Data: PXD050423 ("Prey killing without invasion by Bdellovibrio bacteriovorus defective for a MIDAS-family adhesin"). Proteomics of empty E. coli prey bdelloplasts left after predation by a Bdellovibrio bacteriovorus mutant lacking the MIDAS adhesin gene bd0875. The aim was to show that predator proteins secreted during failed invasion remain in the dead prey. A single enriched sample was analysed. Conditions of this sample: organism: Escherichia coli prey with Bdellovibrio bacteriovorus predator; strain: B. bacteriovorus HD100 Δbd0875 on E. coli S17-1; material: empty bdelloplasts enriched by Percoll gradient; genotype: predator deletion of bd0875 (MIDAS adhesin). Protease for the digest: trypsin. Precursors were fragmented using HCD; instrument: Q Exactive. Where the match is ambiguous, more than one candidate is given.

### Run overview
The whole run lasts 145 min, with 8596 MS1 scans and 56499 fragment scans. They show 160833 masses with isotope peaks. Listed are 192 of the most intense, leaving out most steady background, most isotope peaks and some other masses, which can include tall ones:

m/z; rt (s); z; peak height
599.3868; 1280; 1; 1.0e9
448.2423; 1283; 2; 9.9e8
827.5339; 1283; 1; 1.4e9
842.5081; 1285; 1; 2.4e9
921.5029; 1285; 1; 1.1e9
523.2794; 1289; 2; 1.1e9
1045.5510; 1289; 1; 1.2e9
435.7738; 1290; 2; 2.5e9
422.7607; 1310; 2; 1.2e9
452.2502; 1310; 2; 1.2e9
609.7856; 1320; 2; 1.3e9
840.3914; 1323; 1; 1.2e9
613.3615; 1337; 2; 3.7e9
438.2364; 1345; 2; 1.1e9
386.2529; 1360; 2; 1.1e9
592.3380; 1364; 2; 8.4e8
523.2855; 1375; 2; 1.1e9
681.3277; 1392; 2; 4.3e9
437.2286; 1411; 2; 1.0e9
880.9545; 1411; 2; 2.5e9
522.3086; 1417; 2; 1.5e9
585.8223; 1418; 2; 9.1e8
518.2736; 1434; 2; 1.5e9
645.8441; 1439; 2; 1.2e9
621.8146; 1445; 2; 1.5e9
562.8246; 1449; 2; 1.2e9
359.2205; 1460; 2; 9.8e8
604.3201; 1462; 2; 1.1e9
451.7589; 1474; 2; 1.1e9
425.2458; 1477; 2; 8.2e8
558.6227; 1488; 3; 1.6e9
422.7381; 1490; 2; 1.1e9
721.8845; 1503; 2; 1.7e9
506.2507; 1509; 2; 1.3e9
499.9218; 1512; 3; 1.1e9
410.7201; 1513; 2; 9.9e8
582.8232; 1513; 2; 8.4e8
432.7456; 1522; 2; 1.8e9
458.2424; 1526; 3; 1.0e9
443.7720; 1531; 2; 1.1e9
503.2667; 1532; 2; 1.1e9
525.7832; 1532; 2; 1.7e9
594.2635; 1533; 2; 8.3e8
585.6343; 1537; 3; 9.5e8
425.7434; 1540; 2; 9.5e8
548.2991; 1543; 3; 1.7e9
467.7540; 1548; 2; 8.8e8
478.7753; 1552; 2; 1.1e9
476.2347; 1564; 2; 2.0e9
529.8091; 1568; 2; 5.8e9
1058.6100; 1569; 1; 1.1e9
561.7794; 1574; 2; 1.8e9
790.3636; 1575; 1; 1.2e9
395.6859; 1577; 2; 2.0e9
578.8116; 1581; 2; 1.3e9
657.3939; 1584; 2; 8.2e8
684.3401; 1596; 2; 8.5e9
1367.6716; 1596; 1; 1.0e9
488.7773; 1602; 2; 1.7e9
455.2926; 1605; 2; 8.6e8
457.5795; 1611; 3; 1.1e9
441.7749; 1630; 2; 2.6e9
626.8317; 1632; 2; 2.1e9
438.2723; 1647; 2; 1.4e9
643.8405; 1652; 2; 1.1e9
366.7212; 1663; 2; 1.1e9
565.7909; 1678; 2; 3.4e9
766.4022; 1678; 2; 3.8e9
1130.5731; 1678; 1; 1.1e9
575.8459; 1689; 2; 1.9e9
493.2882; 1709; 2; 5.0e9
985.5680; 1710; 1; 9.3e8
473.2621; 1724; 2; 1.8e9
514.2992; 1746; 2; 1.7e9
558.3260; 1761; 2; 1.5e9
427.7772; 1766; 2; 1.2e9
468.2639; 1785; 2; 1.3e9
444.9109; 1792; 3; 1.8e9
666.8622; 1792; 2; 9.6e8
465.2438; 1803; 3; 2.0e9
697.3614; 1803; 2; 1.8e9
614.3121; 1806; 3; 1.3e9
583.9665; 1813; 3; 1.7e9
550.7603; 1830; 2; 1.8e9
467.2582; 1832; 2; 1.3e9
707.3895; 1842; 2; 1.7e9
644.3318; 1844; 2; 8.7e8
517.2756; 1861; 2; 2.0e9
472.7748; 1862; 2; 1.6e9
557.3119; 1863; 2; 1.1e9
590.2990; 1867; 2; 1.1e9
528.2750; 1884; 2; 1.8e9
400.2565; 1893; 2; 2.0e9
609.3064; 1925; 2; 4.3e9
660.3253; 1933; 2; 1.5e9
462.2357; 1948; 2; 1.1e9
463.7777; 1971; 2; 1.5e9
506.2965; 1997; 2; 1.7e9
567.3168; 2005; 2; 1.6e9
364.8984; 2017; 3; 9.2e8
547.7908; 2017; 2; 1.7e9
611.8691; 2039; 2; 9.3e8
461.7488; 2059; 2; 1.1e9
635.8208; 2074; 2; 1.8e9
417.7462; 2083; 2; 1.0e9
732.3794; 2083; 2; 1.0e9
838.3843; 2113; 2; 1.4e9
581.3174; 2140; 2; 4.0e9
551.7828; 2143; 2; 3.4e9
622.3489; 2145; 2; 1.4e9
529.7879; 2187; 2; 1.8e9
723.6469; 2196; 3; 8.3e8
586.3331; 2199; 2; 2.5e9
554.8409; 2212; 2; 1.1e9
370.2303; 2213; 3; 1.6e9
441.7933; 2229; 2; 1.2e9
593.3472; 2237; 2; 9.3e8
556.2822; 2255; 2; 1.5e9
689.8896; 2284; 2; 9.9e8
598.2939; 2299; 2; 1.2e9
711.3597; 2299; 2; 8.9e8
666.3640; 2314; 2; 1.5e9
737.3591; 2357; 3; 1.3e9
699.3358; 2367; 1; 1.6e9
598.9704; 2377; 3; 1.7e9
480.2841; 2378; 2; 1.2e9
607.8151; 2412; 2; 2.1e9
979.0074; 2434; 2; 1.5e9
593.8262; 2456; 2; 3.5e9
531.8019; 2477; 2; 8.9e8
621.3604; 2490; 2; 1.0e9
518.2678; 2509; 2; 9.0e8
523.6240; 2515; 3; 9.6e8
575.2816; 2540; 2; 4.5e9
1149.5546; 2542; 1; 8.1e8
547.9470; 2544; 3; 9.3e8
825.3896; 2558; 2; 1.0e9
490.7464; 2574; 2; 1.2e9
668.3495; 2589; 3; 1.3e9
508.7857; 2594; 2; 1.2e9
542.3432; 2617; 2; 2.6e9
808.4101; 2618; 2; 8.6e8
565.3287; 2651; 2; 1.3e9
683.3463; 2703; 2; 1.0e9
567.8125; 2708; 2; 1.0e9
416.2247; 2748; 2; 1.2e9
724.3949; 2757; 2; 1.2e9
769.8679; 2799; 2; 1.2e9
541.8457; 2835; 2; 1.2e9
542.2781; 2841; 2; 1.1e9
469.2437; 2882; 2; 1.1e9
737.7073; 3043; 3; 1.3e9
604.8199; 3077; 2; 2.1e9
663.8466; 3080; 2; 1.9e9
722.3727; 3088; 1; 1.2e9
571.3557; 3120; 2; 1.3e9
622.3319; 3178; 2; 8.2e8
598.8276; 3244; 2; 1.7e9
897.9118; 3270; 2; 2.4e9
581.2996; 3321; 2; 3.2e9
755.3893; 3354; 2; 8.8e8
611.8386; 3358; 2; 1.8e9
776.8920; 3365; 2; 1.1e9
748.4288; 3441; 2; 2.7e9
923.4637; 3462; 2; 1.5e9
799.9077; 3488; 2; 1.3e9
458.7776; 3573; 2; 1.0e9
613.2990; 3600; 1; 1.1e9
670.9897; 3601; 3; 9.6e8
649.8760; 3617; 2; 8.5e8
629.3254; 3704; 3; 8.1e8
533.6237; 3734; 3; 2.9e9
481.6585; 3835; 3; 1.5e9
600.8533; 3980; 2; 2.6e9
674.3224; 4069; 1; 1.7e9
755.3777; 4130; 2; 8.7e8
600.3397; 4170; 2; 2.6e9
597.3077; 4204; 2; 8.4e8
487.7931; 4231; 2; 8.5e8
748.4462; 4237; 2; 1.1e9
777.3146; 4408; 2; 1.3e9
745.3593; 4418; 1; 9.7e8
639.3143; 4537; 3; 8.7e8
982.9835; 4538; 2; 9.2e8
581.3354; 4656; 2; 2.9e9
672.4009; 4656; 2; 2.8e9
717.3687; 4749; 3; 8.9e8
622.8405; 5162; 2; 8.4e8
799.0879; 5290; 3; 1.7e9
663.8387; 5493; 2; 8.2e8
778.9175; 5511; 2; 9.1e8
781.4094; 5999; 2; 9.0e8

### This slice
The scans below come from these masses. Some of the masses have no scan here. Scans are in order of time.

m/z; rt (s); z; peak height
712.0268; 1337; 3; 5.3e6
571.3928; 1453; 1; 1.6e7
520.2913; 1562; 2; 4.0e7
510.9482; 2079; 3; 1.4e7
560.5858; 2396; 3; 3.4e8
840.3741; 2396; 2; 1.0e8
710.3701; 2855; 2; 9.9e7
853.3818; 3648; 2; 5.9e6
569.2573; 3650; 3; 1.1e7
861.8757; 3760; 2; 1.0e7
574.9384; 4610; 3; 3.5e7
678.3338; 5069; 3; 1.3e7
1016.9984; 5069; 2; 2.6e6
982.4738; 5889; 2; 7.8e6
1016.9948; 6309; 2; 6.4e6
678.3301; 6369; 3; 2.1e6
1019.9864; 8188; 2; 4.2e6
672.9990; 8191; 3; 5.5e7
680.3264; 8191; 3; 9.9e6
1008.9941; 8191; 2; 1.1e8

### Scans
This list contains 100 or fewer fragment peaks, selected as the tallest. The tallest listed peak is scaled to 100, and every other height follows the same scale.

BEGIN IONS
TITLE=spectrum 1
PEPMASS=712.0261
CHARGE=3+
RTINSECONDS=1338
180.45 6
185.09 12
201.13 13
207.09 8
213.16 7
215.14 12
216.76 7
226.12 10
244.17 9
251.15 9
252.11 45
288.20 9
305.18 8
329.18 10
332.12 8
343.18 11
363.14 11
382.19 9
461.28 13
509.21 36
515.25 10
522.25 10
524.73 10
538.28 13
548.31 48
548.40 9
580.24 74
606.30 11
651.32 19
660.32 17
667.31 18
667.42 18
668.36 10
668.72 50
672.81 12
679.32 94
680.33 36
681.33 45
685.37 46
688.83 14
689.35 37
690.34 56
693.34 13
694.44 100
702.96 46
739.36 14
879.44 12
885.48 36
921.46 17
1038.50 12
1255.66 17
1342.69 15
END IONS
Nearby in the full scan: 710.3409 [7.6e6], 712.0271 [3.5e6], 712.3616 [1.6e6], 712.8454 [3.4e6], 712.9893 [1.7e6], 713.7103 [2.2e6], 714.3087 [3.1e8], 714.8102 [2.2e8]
Assigned peaks: 305.18 y_3 | 461.28 y_5 | 548.31 y_6 | 685.37 y_7 | 885.48 y_9 | 1255.66 y_12 | 1342.69 y_13 | 252.11 b_2 | 509.21 b_4 | 580.24 b_5 | 679.32 b_6 | 879.44 b_8 | 363.14 b_3-H2O | 651.32 a_6
Best candidate: HNEQAVISPSWSIHSGVGTK
Probability: 99%

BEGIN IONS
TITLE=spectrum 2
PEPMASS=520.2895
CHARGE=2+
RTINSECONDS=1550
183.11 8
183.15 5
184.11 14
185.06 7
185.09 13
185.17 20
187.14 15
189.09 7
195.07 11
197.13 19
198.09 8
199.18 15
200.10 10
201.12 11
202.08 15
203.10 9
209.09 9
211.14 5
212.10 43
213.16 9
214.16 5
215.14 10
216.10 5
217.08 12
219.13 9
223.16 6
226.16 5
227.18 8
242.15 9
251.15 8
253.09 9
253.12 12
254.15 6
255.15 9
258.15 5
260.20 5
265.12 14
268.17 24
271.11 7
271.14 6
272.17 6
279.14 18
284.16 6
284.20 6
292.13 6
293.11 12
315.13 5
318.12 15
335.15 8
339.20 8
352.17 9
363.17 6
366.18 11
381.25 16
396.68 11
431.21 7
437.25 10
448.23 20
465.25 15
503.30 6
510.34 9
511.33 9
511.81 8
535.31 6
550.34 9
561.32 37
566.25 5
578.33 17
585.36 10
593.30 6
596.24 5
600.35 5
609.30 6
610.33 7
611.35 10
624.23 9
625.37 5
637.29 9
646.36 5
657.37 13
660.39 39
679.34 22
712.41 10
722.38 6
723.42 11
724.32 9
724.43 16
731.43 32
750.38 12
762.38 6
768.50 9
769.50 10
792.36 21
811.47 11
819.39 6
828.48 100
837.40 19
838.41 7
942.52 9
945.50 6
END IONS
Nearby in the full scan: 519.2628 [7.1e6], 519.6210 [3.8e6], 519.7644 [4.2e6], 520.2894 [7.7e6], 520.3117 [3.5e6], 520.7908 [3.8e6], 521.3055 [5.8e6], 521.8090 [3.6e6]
Assigned peaks: 335.15 y_2 | 448.23 y_3 | 561.32 y_4 | 660.39 y_5 | 731.43 y_6 | 828.48 y_7 | 942.52 y_8 | 212.10 b_2 | 318.12 y_2-NH3 | 431.21 y_3-NH3 | 195.07 b_2-NH3 | 292.13 b_3-NH3 | 363.17 b_4-NH3 | 184.11 a_2 | 268.17 int(PAV) | 284.20 int(AVL) | 381.25 int(PAVL)
Best candidate: PNPAVLIC[+57.0215]R
Probability: 99%

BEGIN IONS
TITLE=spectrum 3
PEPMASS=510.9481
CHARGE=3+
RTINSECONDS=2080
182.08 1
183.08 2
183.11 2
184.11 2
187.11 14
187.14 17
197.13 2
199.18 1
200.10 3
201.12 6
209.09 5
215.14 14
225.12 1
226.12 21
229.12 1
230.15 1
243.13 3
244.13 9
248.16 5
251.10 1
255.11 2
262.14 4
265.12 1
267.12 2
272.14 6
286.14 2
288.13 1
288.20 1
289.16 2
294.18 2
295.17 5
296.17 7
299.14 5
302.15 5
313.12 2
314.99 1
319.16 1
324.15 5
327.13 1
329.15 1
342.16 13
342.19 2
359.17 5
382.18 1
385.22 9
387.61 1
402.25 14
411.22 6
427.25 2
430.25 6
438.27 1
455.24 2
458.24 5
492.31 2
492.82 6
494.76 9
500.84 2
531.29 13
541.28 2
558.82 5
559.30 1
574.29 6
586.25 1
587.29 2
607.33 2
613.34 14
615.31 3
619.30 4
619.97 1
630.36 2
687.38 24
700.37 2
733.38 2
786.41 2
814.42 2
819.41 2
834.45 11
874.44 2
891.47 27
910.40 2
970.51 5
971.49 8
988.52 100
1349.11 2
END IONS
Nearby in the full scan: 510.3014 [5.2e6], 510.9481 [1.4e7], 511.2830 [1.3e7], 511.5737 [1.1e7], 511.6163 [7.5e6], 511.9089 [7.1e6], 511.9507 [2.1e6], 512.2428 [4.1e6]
Assigned peaks: 289.16 y_2 | 402.25 y_3 | 531.29 y_4 | 630.36 y_5 | 687.38 y_6 | 834.45 y_7 | 891.47 y_8 | 988.52 y_9 | 494.76 y_9^2 | 558.82 y_10^2 | 411.22 y_11^3 | 187.11 b_2 | 272.14 y_2-NH3 | 385.22 y_3-NH3 | 613.34 y_5-NH3 | 874.44 y_8-NH3 | 970.51 y_9-H2O | 971.49 y_9-NH3 | 201.12 int(LD-CO) | 215.14 int(EL-CO) | 225.12 int(EL-H2O) | 229.12 int(LD) | 243.13 int(EL) | 244.13 int(DK) | 286.14 int(GVE) | 302.15 int(PGF) | 359.17 int(PGFG) | 430.25 int(KPGF) | 458.24 int(PGFGV) | 587.29 int(PGFGVE)
Best candidate: SVLDKPGFGVELNR
Probability: 99%

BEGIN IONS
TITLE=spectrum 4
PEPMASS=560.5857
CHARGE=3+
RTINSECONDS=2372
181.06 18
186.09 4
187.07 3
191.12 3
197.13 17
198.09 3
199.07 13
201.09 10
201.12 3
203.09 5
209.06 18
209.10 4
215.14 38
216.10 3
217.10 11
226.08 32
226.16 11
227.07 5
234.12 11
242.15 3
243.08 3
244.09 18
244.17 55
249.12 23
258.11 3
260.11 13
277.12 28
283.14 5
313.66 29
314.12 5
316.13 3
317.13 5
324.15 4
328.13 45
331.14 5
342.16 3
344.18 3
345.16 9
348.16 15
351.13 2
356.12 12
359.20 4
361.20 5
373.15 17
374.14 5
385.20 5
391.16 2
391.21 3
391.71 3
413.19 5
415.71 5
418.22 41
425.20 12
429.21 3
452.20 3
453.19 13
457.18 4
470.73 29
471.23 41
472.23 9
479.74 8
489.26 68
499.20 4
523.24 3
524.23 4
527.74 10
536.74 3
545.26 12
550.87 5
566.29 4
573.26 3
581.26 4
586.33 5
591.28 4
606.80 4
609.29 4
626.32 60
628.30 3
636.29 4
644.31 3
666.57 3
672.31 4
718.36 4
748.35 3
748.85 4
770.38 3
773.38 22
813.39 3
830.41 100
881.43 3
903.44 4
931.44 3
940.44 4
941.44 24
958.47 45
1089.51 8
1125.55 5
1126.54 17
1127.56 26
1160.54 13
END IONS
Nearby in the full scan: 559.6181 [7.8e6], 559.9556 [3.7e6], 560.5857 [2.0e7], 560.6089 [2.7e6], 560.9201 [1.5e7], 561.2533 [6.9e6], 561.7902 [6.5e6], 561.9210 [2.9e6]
Assigned peaks: 361.20 y_2 | 418.22 y_3 | 489.26 y_4 | 626.32 y_5 | 313.66 y_5^2 | 773.38 y_6 | 830.41 y_7 | 415.71 y_7^2 | 958.47 y_8 | 479.74 y_8^2 | 1089.51 y_9 | 545.26 y_9^2 | 1160.54 y_10 | 244.09 b_2 | 391.16 b_3 | 344.18 y_2-NH3 | 472.23 y_4-NH3 | 609.29 y_5-NH3 | 813.39 y_7-NH3 | 941.44 y_8-NH3 | 471.23 y_8-NH3^2 | 536.74 y_9-NH3^2 | 636.29 y_11-H2O^2 | 226.08 b_2-H2O | 227.07 b_2-NH3 | 373.15 b_3-H2O | 374.14 b_3-NH3 | 216.10 a_2 | 186.09 int(QG) | 201.09 int(EA) | 203.09 int(AM) | 209.10 int(HA) | 249.12 int(FE-CO) | 260.11 int(MQ) | 277.12 int(FE) | 317.13 int(MQG) | 331.14 int(AMQ) | 342.16 int(GFH) | 348.16 int(FEA) | 452.20 int(HAGW)
Best candidate: ENFEAMQGFHAGWR
Probability: 99%

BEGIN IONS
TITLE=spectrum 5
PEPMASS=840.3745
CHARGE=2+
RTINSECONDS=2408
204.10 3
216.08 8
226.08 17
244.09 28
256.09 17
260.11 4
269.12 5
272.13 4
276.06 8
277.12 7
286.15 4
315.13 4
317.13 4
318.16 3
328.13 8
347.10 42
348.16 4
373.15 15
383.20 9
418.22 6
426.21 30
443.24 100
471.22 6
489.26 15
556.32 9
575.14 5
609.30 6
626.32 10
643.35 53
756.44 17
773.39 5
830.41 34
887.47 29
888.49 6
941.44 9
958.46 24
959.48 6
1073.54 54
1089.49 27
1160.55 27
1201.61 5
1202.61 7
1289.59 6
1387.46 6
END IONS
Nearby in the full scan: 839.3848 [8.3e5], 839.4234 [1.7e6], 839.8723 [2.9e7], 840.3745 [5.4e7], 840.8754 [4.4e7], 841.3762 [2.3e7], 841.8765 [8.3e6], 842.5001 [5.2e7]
The same neutral mass as scan 4, in a different charge state. Recurring here: scan 4's y_3, y_4, y_5, y_6, y_7, y_8, y_9 and y_10.
Assigned peaks: 418.22 y_3 | 489.26 y_4 | 626.32 y_5 | 773.39 y_6 | 830.41 y_7 | 958.46 y_8 | 1089.49 y_9 | 1160.55 y_10 | 1289.59 y_11 | 244.09 b_2 | 609.30 y_5-NH3 | 941.44 y_8-NH3 | 471.22 y_8-NH3^2 | 226.08 b_2-H2O | 373.15 b_3-H2O | 317.13 int(MQG) | 348.16 int(FEA)
Best candidate: ENFEAMQGFHAGWR
Probability: 99%

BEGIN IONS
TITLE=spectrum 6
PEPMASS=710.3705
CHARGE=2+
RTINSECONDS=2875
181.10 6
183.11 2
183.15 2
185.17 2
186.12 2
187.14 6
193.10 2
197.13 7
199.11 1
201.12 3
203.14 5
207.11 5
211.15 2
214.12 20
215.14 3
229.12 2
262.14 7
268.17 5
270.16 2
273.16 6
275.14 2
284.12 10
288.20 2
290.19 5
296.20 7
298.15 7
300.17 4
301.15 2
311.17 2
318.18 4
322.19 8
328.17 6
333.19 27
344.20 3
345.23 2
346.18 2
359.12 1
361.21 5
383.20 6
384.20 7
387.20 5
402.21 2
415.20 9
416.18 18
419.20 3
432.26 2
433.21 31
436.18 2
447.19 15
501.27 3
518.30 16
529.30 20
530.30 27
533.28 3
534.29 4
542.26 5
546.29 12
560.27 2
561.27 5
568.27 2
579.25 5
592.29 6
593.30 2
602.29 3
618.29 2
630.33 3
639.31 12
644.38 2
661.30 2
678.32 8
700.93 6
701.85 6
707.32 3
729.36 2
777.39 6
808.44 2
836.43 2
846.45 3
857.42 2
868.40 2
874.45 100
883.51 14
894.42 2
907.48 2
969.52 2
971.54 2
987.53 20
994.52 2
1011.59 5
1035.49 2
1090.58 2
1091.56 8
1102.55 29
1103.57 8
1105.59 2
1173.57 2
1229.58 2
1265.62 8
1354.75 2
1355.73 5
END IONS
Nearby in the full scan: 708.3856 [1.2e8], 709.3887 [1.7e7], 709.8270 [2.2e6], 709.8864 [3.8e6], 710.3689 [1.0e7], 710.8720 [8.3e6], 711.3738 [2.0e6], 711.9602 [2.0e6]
Assigned peaks: 333.19 y_3 | 579.25 y_5 | 678.32 y_6 | 777.39 y_7 | 874.45 y_8 | 987.53 y_9 | 1102.55 y_10 | 1265.62 y_11 | 318.18 b_2 | 433.21 b_3 | 546.29 b_4 | 661.30 y_6-NH3 | 857.42 y_8-NH3 | 969.52 y_9-H2O | 300.17 b_2-H2O | 301.15 b_2-NH3 | 415.20 b_3-H2O | 416.18 b_3-NH3 | 290.19 a_2 | 518.30 a_4 | 701.85 precursor-NH3^2 | 183.15 int(IP-CO) | 197.13 int(PV) | 201.12 int(DI-CO) | 211.15 int(IP) | 229.12 int(DI) | 296.20 int(PVV) | 542.26 int(PVVMD)
Best candidate: [+26.0157]-KYDIPVVMDSAR
Probability: 65%

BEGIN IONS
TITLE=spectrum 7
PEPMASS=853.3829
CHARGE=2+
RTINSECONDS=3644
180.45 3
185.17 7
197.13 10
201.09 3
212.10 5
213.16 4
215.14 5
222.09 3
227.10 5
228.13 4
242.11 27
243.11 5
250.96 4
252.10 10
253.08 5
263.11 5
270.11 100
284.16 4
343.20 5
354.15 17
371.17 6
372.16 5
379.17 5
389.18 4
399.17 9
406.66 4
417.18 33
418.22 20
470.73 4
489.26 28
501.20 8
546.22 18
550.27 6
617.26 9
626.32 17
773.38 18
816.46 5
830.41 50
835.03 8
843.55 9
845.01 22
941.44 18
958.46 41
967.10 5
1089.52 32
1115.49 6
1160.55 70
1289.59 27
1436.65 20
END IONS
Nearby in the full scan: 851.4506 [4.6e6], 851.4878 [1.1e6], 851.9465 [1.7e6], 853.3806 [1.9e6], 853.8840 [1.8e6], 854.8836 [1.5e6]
Relative to scan 4, the neutral mass is about 26.02 Da heavier. Recurring here: that scan's y_3, y_4, y_5, y_6, y_7, y_8 and y_10. Shifted by that mass: that scan's b_2 to 270.11, b_3 to 417.18.
Assigned peaks: 418.22 y_3 | 489.26 y_4 | 626.32 y_5 | 773.38 y_6 | 830.41 y_7 | 958.46 y_8 | 1160.55 y_10 | 1289.59 y_11 | 1436.65 y_12 | 270.11 b_2 | 417.18 b_3 | 546.22 b_4 | 617.26 b_5 | 941.44 y_8-NH3 | 252.10 b_2-H2O | 253.08 b_2-NH3 | 399.17 b_3-H2O | 242.11 a_2 | 389.18 a_3 | 201.09 int(EA)
Best candidate: [+26.0157]-ENFEAMQGFHAGWR
Probability: 85%

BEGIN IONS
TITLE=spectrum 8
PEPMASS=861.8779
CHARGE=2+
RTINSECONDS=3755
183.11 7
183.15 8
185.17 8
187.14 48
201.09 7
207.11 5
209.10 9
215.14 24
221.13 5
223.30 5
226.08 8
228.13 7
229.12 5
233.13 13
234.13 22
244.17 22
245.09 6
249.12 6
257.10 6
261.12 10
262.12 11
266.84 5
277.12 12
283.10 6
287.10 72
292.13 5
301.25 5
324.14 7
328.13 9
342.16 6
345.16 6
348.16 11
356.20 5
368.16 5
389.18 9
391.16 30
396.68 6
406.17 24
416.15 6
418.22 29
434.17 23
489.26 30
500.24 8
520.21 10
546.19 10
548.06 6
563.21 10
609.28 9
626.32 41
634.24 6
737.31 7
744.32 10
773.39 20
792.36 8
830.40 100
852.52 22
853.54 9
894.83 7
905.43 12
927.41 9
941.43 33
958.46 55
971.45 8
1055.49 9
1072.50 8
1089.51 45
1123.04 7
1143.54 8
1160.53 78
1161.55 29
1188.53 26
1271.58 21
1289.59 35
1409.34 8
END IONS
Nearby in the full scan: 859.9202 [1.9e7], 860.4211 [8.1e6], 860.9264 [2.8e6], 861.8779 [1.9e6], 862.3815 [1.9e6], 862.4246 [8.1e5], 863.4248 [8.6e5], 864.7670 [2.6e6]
Relative to scan 4, the neutral mass is about 43.01 Da heavier. Shared peaks include scan 4's y_3, y_4, y_5, y_6, y_7, y_8, y_9 and y_10. Shifted by that mass: scan 4's b_2 to 287.10, b_3 to 434.17.
Assigned peaks: 418.22 y_3 | 489.26 y_4 | 626.32 y_5 | 773.39 y_6 | 830.40 y_7 | 958.46 y_8 | 1089.51 y_9 | 1160.53 y_10 | 1289.59 y_11 | 287.10 b_2 | 434.17 b_3 | 563.21 b_4 | 634.24 b_5 | 609.28 y_5-NH3 | 941.43 y_8-NH3 | 1072.50 y_9-NH3 | 1143.54 y_10-NH3 | 1271.58 y_11-H2O | 546.19 b_4-NH3 | 406.17 a_3 | 201.09 int(EA) | 209.10 int(HA) | 234.13 int(NF-CO) | 249.12 int(FE-CO) | 262.12 int(NF) | 277.12 int(FE) | 342.16 int(GFH) | 348.16 int(FEA) | 391.16 int(NFE)
Best candidate: [+43.0058]-ENFEAMQGFHAGWR
Probability: 90%

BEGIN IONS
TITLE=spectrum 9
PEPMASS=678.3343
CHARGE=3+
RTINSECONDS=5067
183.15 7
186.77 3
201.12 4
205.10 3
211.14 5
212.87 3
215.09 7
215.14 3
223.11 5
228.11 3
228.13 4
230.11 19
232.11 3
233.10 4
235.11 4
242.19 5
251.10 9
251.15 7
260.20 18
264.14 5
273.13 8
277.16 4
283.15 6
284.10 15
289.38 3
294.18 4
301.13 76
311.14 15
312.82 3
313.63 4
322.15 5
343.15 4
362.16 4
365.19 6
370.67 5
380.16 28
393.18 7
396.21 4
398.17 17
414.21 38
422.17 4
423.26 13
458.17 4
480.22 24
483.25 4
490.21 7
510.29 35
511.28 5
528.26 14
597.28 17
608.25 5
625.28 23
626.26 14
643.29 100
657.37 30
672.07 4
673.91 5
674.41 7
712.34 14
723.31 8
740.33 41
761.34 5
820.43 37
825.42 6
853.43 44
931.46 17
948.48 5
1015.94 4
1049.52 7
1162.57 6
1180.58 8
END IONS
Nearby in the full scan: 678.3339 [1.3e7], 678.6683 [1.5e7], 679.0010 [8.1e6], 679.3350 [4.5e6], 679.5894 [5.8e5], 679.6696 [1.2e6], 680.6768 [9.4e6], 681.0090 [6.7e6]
Assigned peaks: 260.20 y_2 | 423.26 y_3 | 510.29 y_4 | 657.37 y_5 | 820.43 y_6 | 948.48 y_7 | 1049.52 y_8 | 1180.58 y_9 | 301.13 b_2 | 414.21 b_3 | 528.26 b_4 | 643.29 b_5 | 322.15 b_5^2 | 740.33 b_6 | 370.67 b_6^2 | 853.43 b_7 | 242.19 y_2-H2O | 931.46 y_7-NH3 | 1162.57 y_9-H2O | 396.21 b_3-H2O | 625.28 b_5-H2O | 626.26 b_5-NH3 | 313.63 b_5-NH3^2 | 723.31 b_6-NH3 | 362.16 b_6-NH3^2 | 273.13 a_2 | 712.34 a_6 | 183.15 int(PI-CO) | 205.10 int(MT-CO) | 211.14 int(PI) | 215.09 int(MT-H2O) | 223.11 int(SY-CO) | 228.13 int(LN) | 230.11 int(TQ) | 233.10 int(MT) | 235.11 int(FS) | 251.10 int(SY) | 251.15 int(HL) | 277.16 int(YL) | 283.15 int(YF-CO) | 311.14 int(YF) | 365.19 int(HLN) | 380.16 int(YFS-H2O) | 398.17 int(YFS) | 480.22 int(HLND)
Best candidate: YHLNDPIMTQYFSYLK
Probability: 99%

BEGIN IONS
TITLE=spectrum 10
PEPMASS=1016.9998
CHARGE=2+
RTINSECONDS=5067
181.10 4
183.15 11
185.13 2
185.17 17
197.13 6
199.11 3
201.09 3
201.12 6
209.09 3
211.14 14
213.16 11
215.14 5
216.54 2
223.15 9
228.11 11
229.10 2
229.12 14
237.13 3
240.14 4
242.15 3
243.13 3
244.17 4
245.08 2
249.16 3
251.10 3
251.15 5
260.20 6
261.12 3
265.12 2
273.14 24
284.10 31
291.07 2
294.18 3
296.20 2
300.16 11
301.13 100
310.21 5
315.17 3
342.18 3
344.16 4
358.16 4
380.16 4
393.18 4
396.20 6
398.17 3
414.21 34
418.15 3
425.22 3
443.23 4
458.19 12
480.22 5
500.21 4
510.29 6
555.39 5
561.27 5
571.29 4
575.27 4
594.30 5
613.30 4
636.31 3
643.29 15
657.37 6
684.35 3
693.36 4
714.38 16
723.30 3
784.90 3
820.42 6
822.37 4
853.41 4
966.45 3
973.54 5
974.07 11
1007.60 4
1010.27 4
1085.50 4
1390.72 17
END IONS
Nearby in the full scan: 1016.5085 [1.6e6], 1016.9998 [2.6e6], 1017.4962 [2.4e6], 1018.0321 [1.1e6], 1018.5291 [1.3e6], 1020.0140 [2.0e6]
The same neutral mass as scan 9, in a different charge state and at about the same time. Shared peaks include scan 9's b_2, b_3, b_5, y_2, y_4, y_5 and y_6.
Assigned peaks: 260.20 y_2 | 510.29 y_4 | 657.37 y_5 | 820.42 y_6 | 1390.72 y_11 | 301.13 b_2 | 414.21 b_3 | 643.29 b_5 | 1085.50 b_9 | 396.20 b_3-H2O | 966.45 b_8-H2O | 273.14 a_2 | 183.15 int(PI-CO) | 211.14 int(PI) | 223.15 int(HL-CO) | 251.10 int(SY) | 251.15 int(HL) | 342.18 int(PIM) | 380.16 int(YFS-H2O) | 398.17 int(YFS) | 443.23 int(PIMT) | 480.22 int(HLND) | 571.29 int(PIMTQ)
Best candidate: YHLNDPIMTQYFSYLK
Probability: 99%

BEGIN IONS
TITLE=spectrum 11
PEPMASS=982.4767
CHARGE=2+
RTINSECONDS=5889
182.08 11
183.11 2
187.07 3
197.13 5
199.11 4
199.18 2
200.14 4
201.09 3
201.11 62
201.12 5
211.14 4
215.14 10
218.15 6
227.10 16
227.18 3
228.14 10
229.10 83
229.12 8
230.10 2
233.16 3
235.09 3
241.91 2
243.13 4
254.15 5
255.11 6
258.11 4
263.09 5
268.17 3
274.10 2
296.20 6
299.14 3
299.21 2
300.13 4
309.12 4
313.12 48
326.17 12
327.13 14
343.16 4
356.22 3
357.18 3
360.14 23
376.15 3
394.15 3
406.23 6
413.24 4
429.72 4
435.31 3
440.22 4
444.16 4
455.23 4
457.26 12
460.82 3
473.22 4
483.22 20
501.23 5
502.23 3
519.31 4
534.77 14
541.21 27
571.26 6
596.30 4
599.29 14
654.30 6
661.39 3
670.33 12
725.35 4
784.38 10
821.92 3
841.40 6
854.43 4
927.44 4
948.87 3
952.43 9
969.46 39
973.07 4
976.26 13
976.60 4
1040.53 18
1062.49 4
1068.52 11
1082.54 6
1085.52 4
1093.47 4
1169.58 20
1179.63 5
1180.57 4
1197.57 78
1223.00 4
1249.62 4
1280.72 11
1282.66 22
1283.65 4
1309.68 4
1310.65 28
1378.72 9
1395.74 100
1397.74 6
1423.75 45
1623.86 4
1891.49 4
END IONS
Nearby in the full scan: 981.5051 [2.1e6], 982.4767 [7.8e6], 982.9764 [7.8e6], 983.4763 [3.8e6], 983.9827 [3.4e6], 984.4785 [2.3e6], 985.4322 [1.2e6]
Assigned peaks: 182.08 y_1 | 313.12 y_2 | 444.16 y_3 | 541.21 y_4 | 654.30 y_5 | 1180.57 y_10 | 571.26 b_5 | 670.33 b_6 | 784.38 b_7 | 841.40 b_8 | 969.46 b_9 | 1068.52 b_10 | 534.77 b_10^2 | 1197.57 b_11 | 599.29 b_11^2 | 1310.65 b_12 | 1423.75 b_13 | 255.11 b_2-NH3 | 952.43 b_9-NH3 | 1040.53 a_10 | 1169.58 a_11 | 1282.66 a_12 | 1395.74 a_13 | 300.13 int(NGQ) | 356.22 int(EIL) | 357.18 int(QVE) | 360.14 int(PMM) | 473.22 int(LPMM)
Best candidate: DRPMAVNGQVEILPMMY
Probability: 99%

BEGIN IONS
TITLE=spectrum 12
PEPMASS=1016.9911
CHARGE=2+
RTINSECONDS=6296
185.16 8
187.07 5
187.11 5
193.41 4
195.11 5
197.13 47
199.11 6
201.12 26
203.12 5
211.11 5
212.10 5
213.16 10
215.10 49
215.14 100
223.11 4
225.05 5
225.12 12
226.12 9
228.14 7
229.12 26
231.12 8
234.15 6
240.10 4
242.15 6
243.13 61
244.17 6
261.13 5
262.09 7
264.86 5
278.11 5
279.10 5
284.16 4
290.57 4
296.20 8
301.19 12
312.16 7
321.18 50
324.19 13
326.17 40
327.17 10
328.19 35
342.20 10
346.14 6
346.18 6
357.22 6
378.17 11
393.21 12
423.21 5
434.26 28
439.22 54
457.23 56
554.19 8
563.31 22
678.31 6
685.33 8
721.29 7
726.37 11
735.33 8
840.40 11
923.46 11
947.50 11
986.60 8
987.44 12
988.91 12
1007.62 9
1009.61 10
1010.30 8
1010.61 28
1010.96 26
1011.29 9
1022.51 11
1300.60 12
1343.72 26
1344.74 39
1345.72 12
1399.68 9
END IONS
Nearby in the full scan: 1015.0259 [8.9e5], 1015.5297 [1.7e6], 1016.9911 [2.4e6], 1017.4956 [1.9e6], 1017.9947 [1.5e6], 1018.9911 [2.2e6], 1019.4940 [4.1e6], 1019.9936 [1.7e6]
Assigned peaks: 234.15 y_2 | 321.18 y_3 | 434.26 y_4 | 563.31 y_5 | 726.37 y_6 | 840.40 y_7 | 987.44 y_8 | 243.13 b_2 | 342.20 b_3 | 457.23 b_4 | 1022.51 y_9-CH4SO | 1399.68 y_12-CH4SO | 225.12 b_2-H2O | 324.19 b_3-H2O | 439.22 b_4-H2O | 215.14 a_2 | 328.19 int(IVD) | 378.17 int(VDY) | 554.19 int(M[+15.9949]NYE)
Best candidate: EIVDIVDYVM[+15.9949]NYEISSK
Probability: 99%

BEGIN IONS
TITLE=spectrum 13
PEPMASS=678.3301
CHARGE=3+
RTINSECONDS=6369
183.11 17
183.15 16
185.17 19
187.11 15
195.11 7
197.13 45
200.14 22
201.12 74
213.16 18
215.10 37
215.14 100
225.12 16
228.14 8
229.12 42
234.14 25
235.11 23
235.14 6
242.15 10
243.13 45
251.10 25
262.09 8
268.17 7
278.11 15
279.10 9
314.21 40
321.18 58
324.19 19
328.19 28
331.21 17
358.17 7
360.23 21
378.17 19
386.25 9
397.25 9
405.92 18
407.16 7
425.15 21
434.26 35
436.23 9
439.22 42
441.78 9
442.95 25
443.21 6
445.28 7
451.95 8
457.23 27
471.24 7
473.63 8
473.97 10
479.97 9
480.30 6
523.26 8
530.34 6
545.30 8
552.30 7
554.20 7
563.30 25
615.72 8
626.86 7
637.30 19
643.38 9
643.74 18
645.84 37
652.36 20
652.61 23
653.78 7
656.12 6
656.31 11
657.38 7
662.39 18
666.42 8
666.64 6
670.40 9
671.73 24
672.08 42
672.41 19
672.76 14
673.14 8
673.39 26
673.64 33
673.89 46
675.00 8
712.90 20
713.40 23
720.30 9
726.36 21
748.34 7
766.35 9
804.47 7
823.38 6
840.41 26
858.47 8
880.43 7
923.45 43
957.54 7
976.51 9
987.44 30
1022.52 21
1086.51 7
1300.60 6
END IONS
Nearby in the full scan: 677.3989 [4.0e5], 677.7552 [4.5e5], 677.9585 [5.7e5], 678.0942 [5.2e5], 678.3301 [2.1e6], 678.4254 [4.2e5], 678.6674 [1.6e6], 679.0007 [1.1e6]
Same neutral mass as scan 12, in a different charge state. Shared peaks include scan 12's b_4, y_2, y_3, y_4, y_5, y_6, y_7 and y_8.
Assigned peaks: 234.14 y_2 | 321.18 y_3 | 434.26 y_4 | 563.30 y_5 | 726.36 y_6 | 840.41 y_7 | 987.44 y_8 | 1086.51 y_9 | 243.13 b_2 | 457.23 b_4 | 545.30 y_5-H2O | 823.38 y_7-NH3 | 923.45 y_8-CH4SO | 1022.52 y_9-CH4SO | 1300.60 y_11-CH4SO | 225.12 b_2-H2O | 324.19 b_3-H2O | 439.22 b_4-H2O | 552.30 b_5-H2O | 215.14 a_2 | 314.21 a_3 | 328.19 int(IVD) | 378.17 int(VDY) | 407.16 int(NYE) | 425.15 int(M[+15.9949]NY) | 443.21 int(DIVD)
Best candidate: EIVDIVDYVM[+15.9949]NYEISSK
Probability: 99%

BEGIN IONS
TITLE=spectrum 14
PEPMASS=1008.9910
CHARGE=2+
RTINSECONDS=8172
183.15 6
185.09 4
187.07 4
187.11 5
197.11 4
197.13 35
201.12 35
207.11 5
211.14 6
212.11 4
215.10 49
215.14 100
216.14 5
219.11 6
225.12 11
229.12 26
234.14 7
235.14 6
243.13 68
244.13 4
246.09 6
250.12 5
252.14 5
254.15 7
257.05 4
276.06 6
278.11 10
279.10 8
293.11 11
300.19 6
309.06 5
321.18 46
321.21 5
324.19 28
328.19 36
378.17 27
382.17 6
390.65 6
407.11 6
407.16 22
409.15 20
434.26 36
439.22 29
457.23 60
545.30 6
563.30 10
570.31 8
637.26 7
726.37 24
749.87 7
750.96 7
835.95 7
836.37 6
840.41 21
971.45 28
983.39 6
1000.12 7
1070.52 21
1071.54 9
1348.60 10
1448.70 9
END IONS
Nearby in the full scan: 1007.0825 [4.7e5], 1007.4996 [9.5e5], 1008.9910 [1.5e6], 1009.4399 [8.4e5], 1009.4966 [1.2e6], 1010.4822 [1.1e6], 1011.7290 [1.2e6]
Compared with scan 12, the neutral mass is about 16.00 Da lighter. Recurring here: that scan's b_2, b_4, y_2, y_3, y_4, y_5, y_6 and y_7. Moved by the same mass: scan 12's y_8 to 971.45.
Assigned peaks: 234.14 y_2 | 321.18 y_3 | 434.26 y_4 | 563.30 y_5 | 726.37 y_6 | 840.41 y_7 | 971.45 y_8 | 1070.52 y_9 | 1348.60 y_11 | 243.13 b_2 | 457.23 b_4 | 570.31 b_5 | 216.14 y_2-H2O | 545.30 y_5-H2O | 225.12 b_2-H2O | 324.19 b_3-H2O | 439.22 b_4-H2O | 215.14 a_2 | 187.11 int(VD-CO) | 201.12 int(IS) | 215.10 int(VD) | 229.12 int(DI) | 246.09 int(MN) | 250.12 int(NY-CO) | 278.11 int(NY) | 279.10 int(DY) | 293.11 int(YE) | 328.19 int(IVD) | 378.17 int(VDY) | 407.16 int(NYE) | 409.15 int(MNY)
Best candidate: EIVDIVDYVMNYEISSK
Probability: 90%

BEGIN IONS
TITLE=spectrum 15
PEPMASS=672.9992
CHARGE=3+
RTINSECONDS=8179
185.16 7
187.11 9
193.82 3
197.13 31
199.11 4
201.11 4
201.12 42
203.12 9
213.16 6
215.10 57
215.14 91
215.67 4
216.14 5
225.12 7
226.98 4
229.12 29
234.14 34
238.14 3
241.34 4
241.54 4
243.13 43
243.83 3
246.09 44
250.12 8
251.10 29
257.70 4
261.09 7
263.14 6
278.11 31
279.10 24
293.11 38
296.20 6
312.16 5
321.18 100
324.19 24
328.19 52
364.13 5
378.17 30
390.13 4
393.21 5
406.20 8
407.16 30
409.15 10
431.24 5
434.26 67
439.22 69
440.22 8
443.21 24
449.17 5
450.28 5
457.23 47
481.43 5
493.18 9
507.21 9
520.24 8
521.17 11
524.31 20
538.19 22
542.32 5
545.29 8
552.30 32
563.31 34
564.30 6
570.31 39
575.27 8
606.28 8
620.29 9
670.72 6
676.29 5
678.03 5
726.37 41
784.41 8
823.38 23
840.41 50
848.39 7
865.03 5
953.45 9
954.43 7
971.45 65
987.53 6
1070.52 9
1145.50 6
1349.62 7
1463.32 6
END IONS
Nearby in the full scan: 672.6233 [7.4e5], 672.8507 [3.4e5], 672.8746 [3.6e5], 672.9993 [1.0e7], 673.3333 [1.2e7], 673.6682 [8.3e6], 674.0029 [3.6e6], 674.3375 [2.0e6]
Same neutral mass as scan 14, in a different charge state and at about the same time. Shared peaks include that scan's y_2, y_3, y_4, y_5, y_6, y_7, y_8 and y_9.
Assigned peaks: 234.14 y_2 | 321.18 y_3 | 434.26 y_4 | 563.31 y_5 | 726.37 y_6 | 840.41 y_7 | 971.45 y_8 | 1070.52 y_9 | 243.13 b_2 | 457.23 b_4 | 570.31 b_5 | 784.41 b_7 | 216.14 y_2-H2O | 545.29 y_5-H2O | 823.38 y_7-NH3 | 953.45 y_8-H2O | 954.43 y_8-NH3 | 225.12 b_2-H2O | 324.19 b_3-H2O | 439.22 b_4-H2O | 552.30 b_5-H2O | 215.14 a_2 | 542.32 a_5 | 185.16 int(IV-CO) | 187.11 int(VD-CO) | 201.12 int(IS) | 213.16 int(IV) | 215.10 int(VD) | 229.12 int(DI) | 246.09 int(MN) | 250.12 int(NY-CO) | 251.10 int(DY-CO) | 263.14 int(YV) | 278.11 int(NY) | 279.10 int(DY) | 293.11 int(YE) | 328.19 int(IVD) | 378.17 int(VDY) | 406.20 int(YEI) | 407.16 int(NYE) | 409.15 int(MNY) | 443.21 int(DIVD) | 520.24 int(NYEI) | 538.19 int(MNYE)
Best candidate: EIVDIVDYVMNYEISSK
Probability: 99%

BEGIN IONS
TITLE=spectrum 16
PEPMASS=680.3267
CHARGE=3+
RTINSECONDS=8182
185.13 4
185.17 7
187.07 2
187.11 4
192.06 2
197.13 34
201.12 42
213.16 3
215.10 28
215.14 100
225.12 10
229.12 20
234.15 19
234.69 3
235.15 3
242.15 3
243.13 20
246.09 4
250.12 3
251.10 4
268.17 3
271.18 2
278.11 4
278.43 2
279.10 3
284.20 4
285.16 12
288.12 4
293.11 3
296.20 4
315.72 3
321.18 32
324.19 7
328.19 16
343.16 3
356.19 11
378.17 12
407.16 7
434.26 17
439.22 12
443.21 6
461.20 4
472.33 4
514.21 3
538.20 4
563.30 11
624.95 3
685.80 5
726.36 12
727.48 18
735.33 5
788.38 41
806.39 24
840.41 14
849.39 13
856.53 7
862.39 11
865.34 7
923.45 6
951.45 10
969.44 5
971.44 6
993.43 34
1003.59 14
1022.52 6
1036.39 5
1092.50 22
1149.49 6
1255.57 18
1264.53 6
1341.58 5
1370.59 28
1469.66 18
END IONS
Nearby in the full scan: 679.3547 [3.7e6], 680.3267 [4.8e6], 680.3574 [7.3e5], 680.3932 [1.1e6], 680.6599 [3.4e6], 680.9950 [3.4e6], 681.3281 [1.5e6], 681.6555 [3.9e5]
Against scan 15, the neutral mass is about 21.98 Da heavier. Recurring here: scan 15's b_2, y_2, y_3, y_4, y_5, y_6, y_7 and y_8. Moved by the same mass: scan 15's b_7 to 806.39.
Assigned peaks: 234.15 y_2 | 321.18 y_3 | 434.26 y_4 | 563.30 y_5 | 726.36 y_6 | 840.41 y_7 | 971.44 y_8 | 1370.59 y_11 | 685.80 y_11^2 | 1469.66 y_12 | 735.33 y_12^2 | 849.39 y_14^2 | 243.13 b_2 | 806.39 b_7 | 969.44 b_8 | 225.12 b_2-H2O | 324.19 b_3-H2O | 439.22 b_4-H2O | 788.38 b_7-H2O | 951.45 b_8-H2O | 215.14 a_2 | 185.17 int(IV-CO) | 187.11 int(VD-CO) | 201.12 int(IS) | 213.16 int(IV) | 215.10 int(VD) | 229.12 int(DI) | 246.09 int(MN) | 250.12 int(NY-CO) | 278.11 int(NY) | 293.11 int(YE) | 328.19 int(IVD) | 407.16 int(NYE) | 538.20 int(MNYE)
Best candidate: EIVDIVDYVMNYEISSK + a sodium ion in place of a proton (+21.982 Da) (site open)
Probability: 90%

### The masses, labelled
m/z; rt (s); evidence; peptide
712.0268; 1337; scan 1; HNEQAVISPSWSIHSGVGTK
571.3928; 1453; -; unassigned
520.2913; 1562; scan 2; PNPAVLIC[+57.0215]R
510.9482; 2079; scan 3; SVLDKPGFGVELNR
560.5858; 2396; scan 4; ENFEAMQGFHAGWR
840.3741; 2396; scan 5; ENFEAMQGFHAGWR
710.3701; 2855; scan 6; [+26.0157]-KYDIPVVMDSAR (uncertain)
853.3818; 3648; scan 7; [+26.0157]-ENFEAMQGFHAGWR
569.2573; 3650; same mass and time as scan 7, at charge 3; [+26.0157]-ENFEAMQGFHAGWR
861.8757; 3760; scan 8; [+43.0058]-ENFEAMQGFHAGWR
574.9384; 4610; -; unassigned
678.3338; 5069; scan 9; YHLNDPIMTQYFSYLK
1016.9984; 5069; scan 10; YHLNDPIMTQYFSYLK
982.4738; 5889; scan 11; DRPMAVNGQVEILPMMY
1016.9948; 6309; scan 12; EIVDIVDYVM[+15.9949]NYEISSK
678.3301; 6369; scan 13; EIVDIVDYVM[+15.9949]NYEISSK
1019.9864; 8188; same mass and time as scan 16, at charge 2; EIVDIVDYVMNYEISSK, carrying a sodium ion in place of a proton (+21.982 Da) at an undetermined site
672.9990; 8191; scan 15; EIVDIVDYVMNYEISSK
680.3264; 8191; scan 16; EIVDIVDYVMNYEISSK + a sodium ion in place of a proton (+21.982 Da) (site open)
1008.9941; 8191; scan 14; EIVDIVDYVMNYEISSK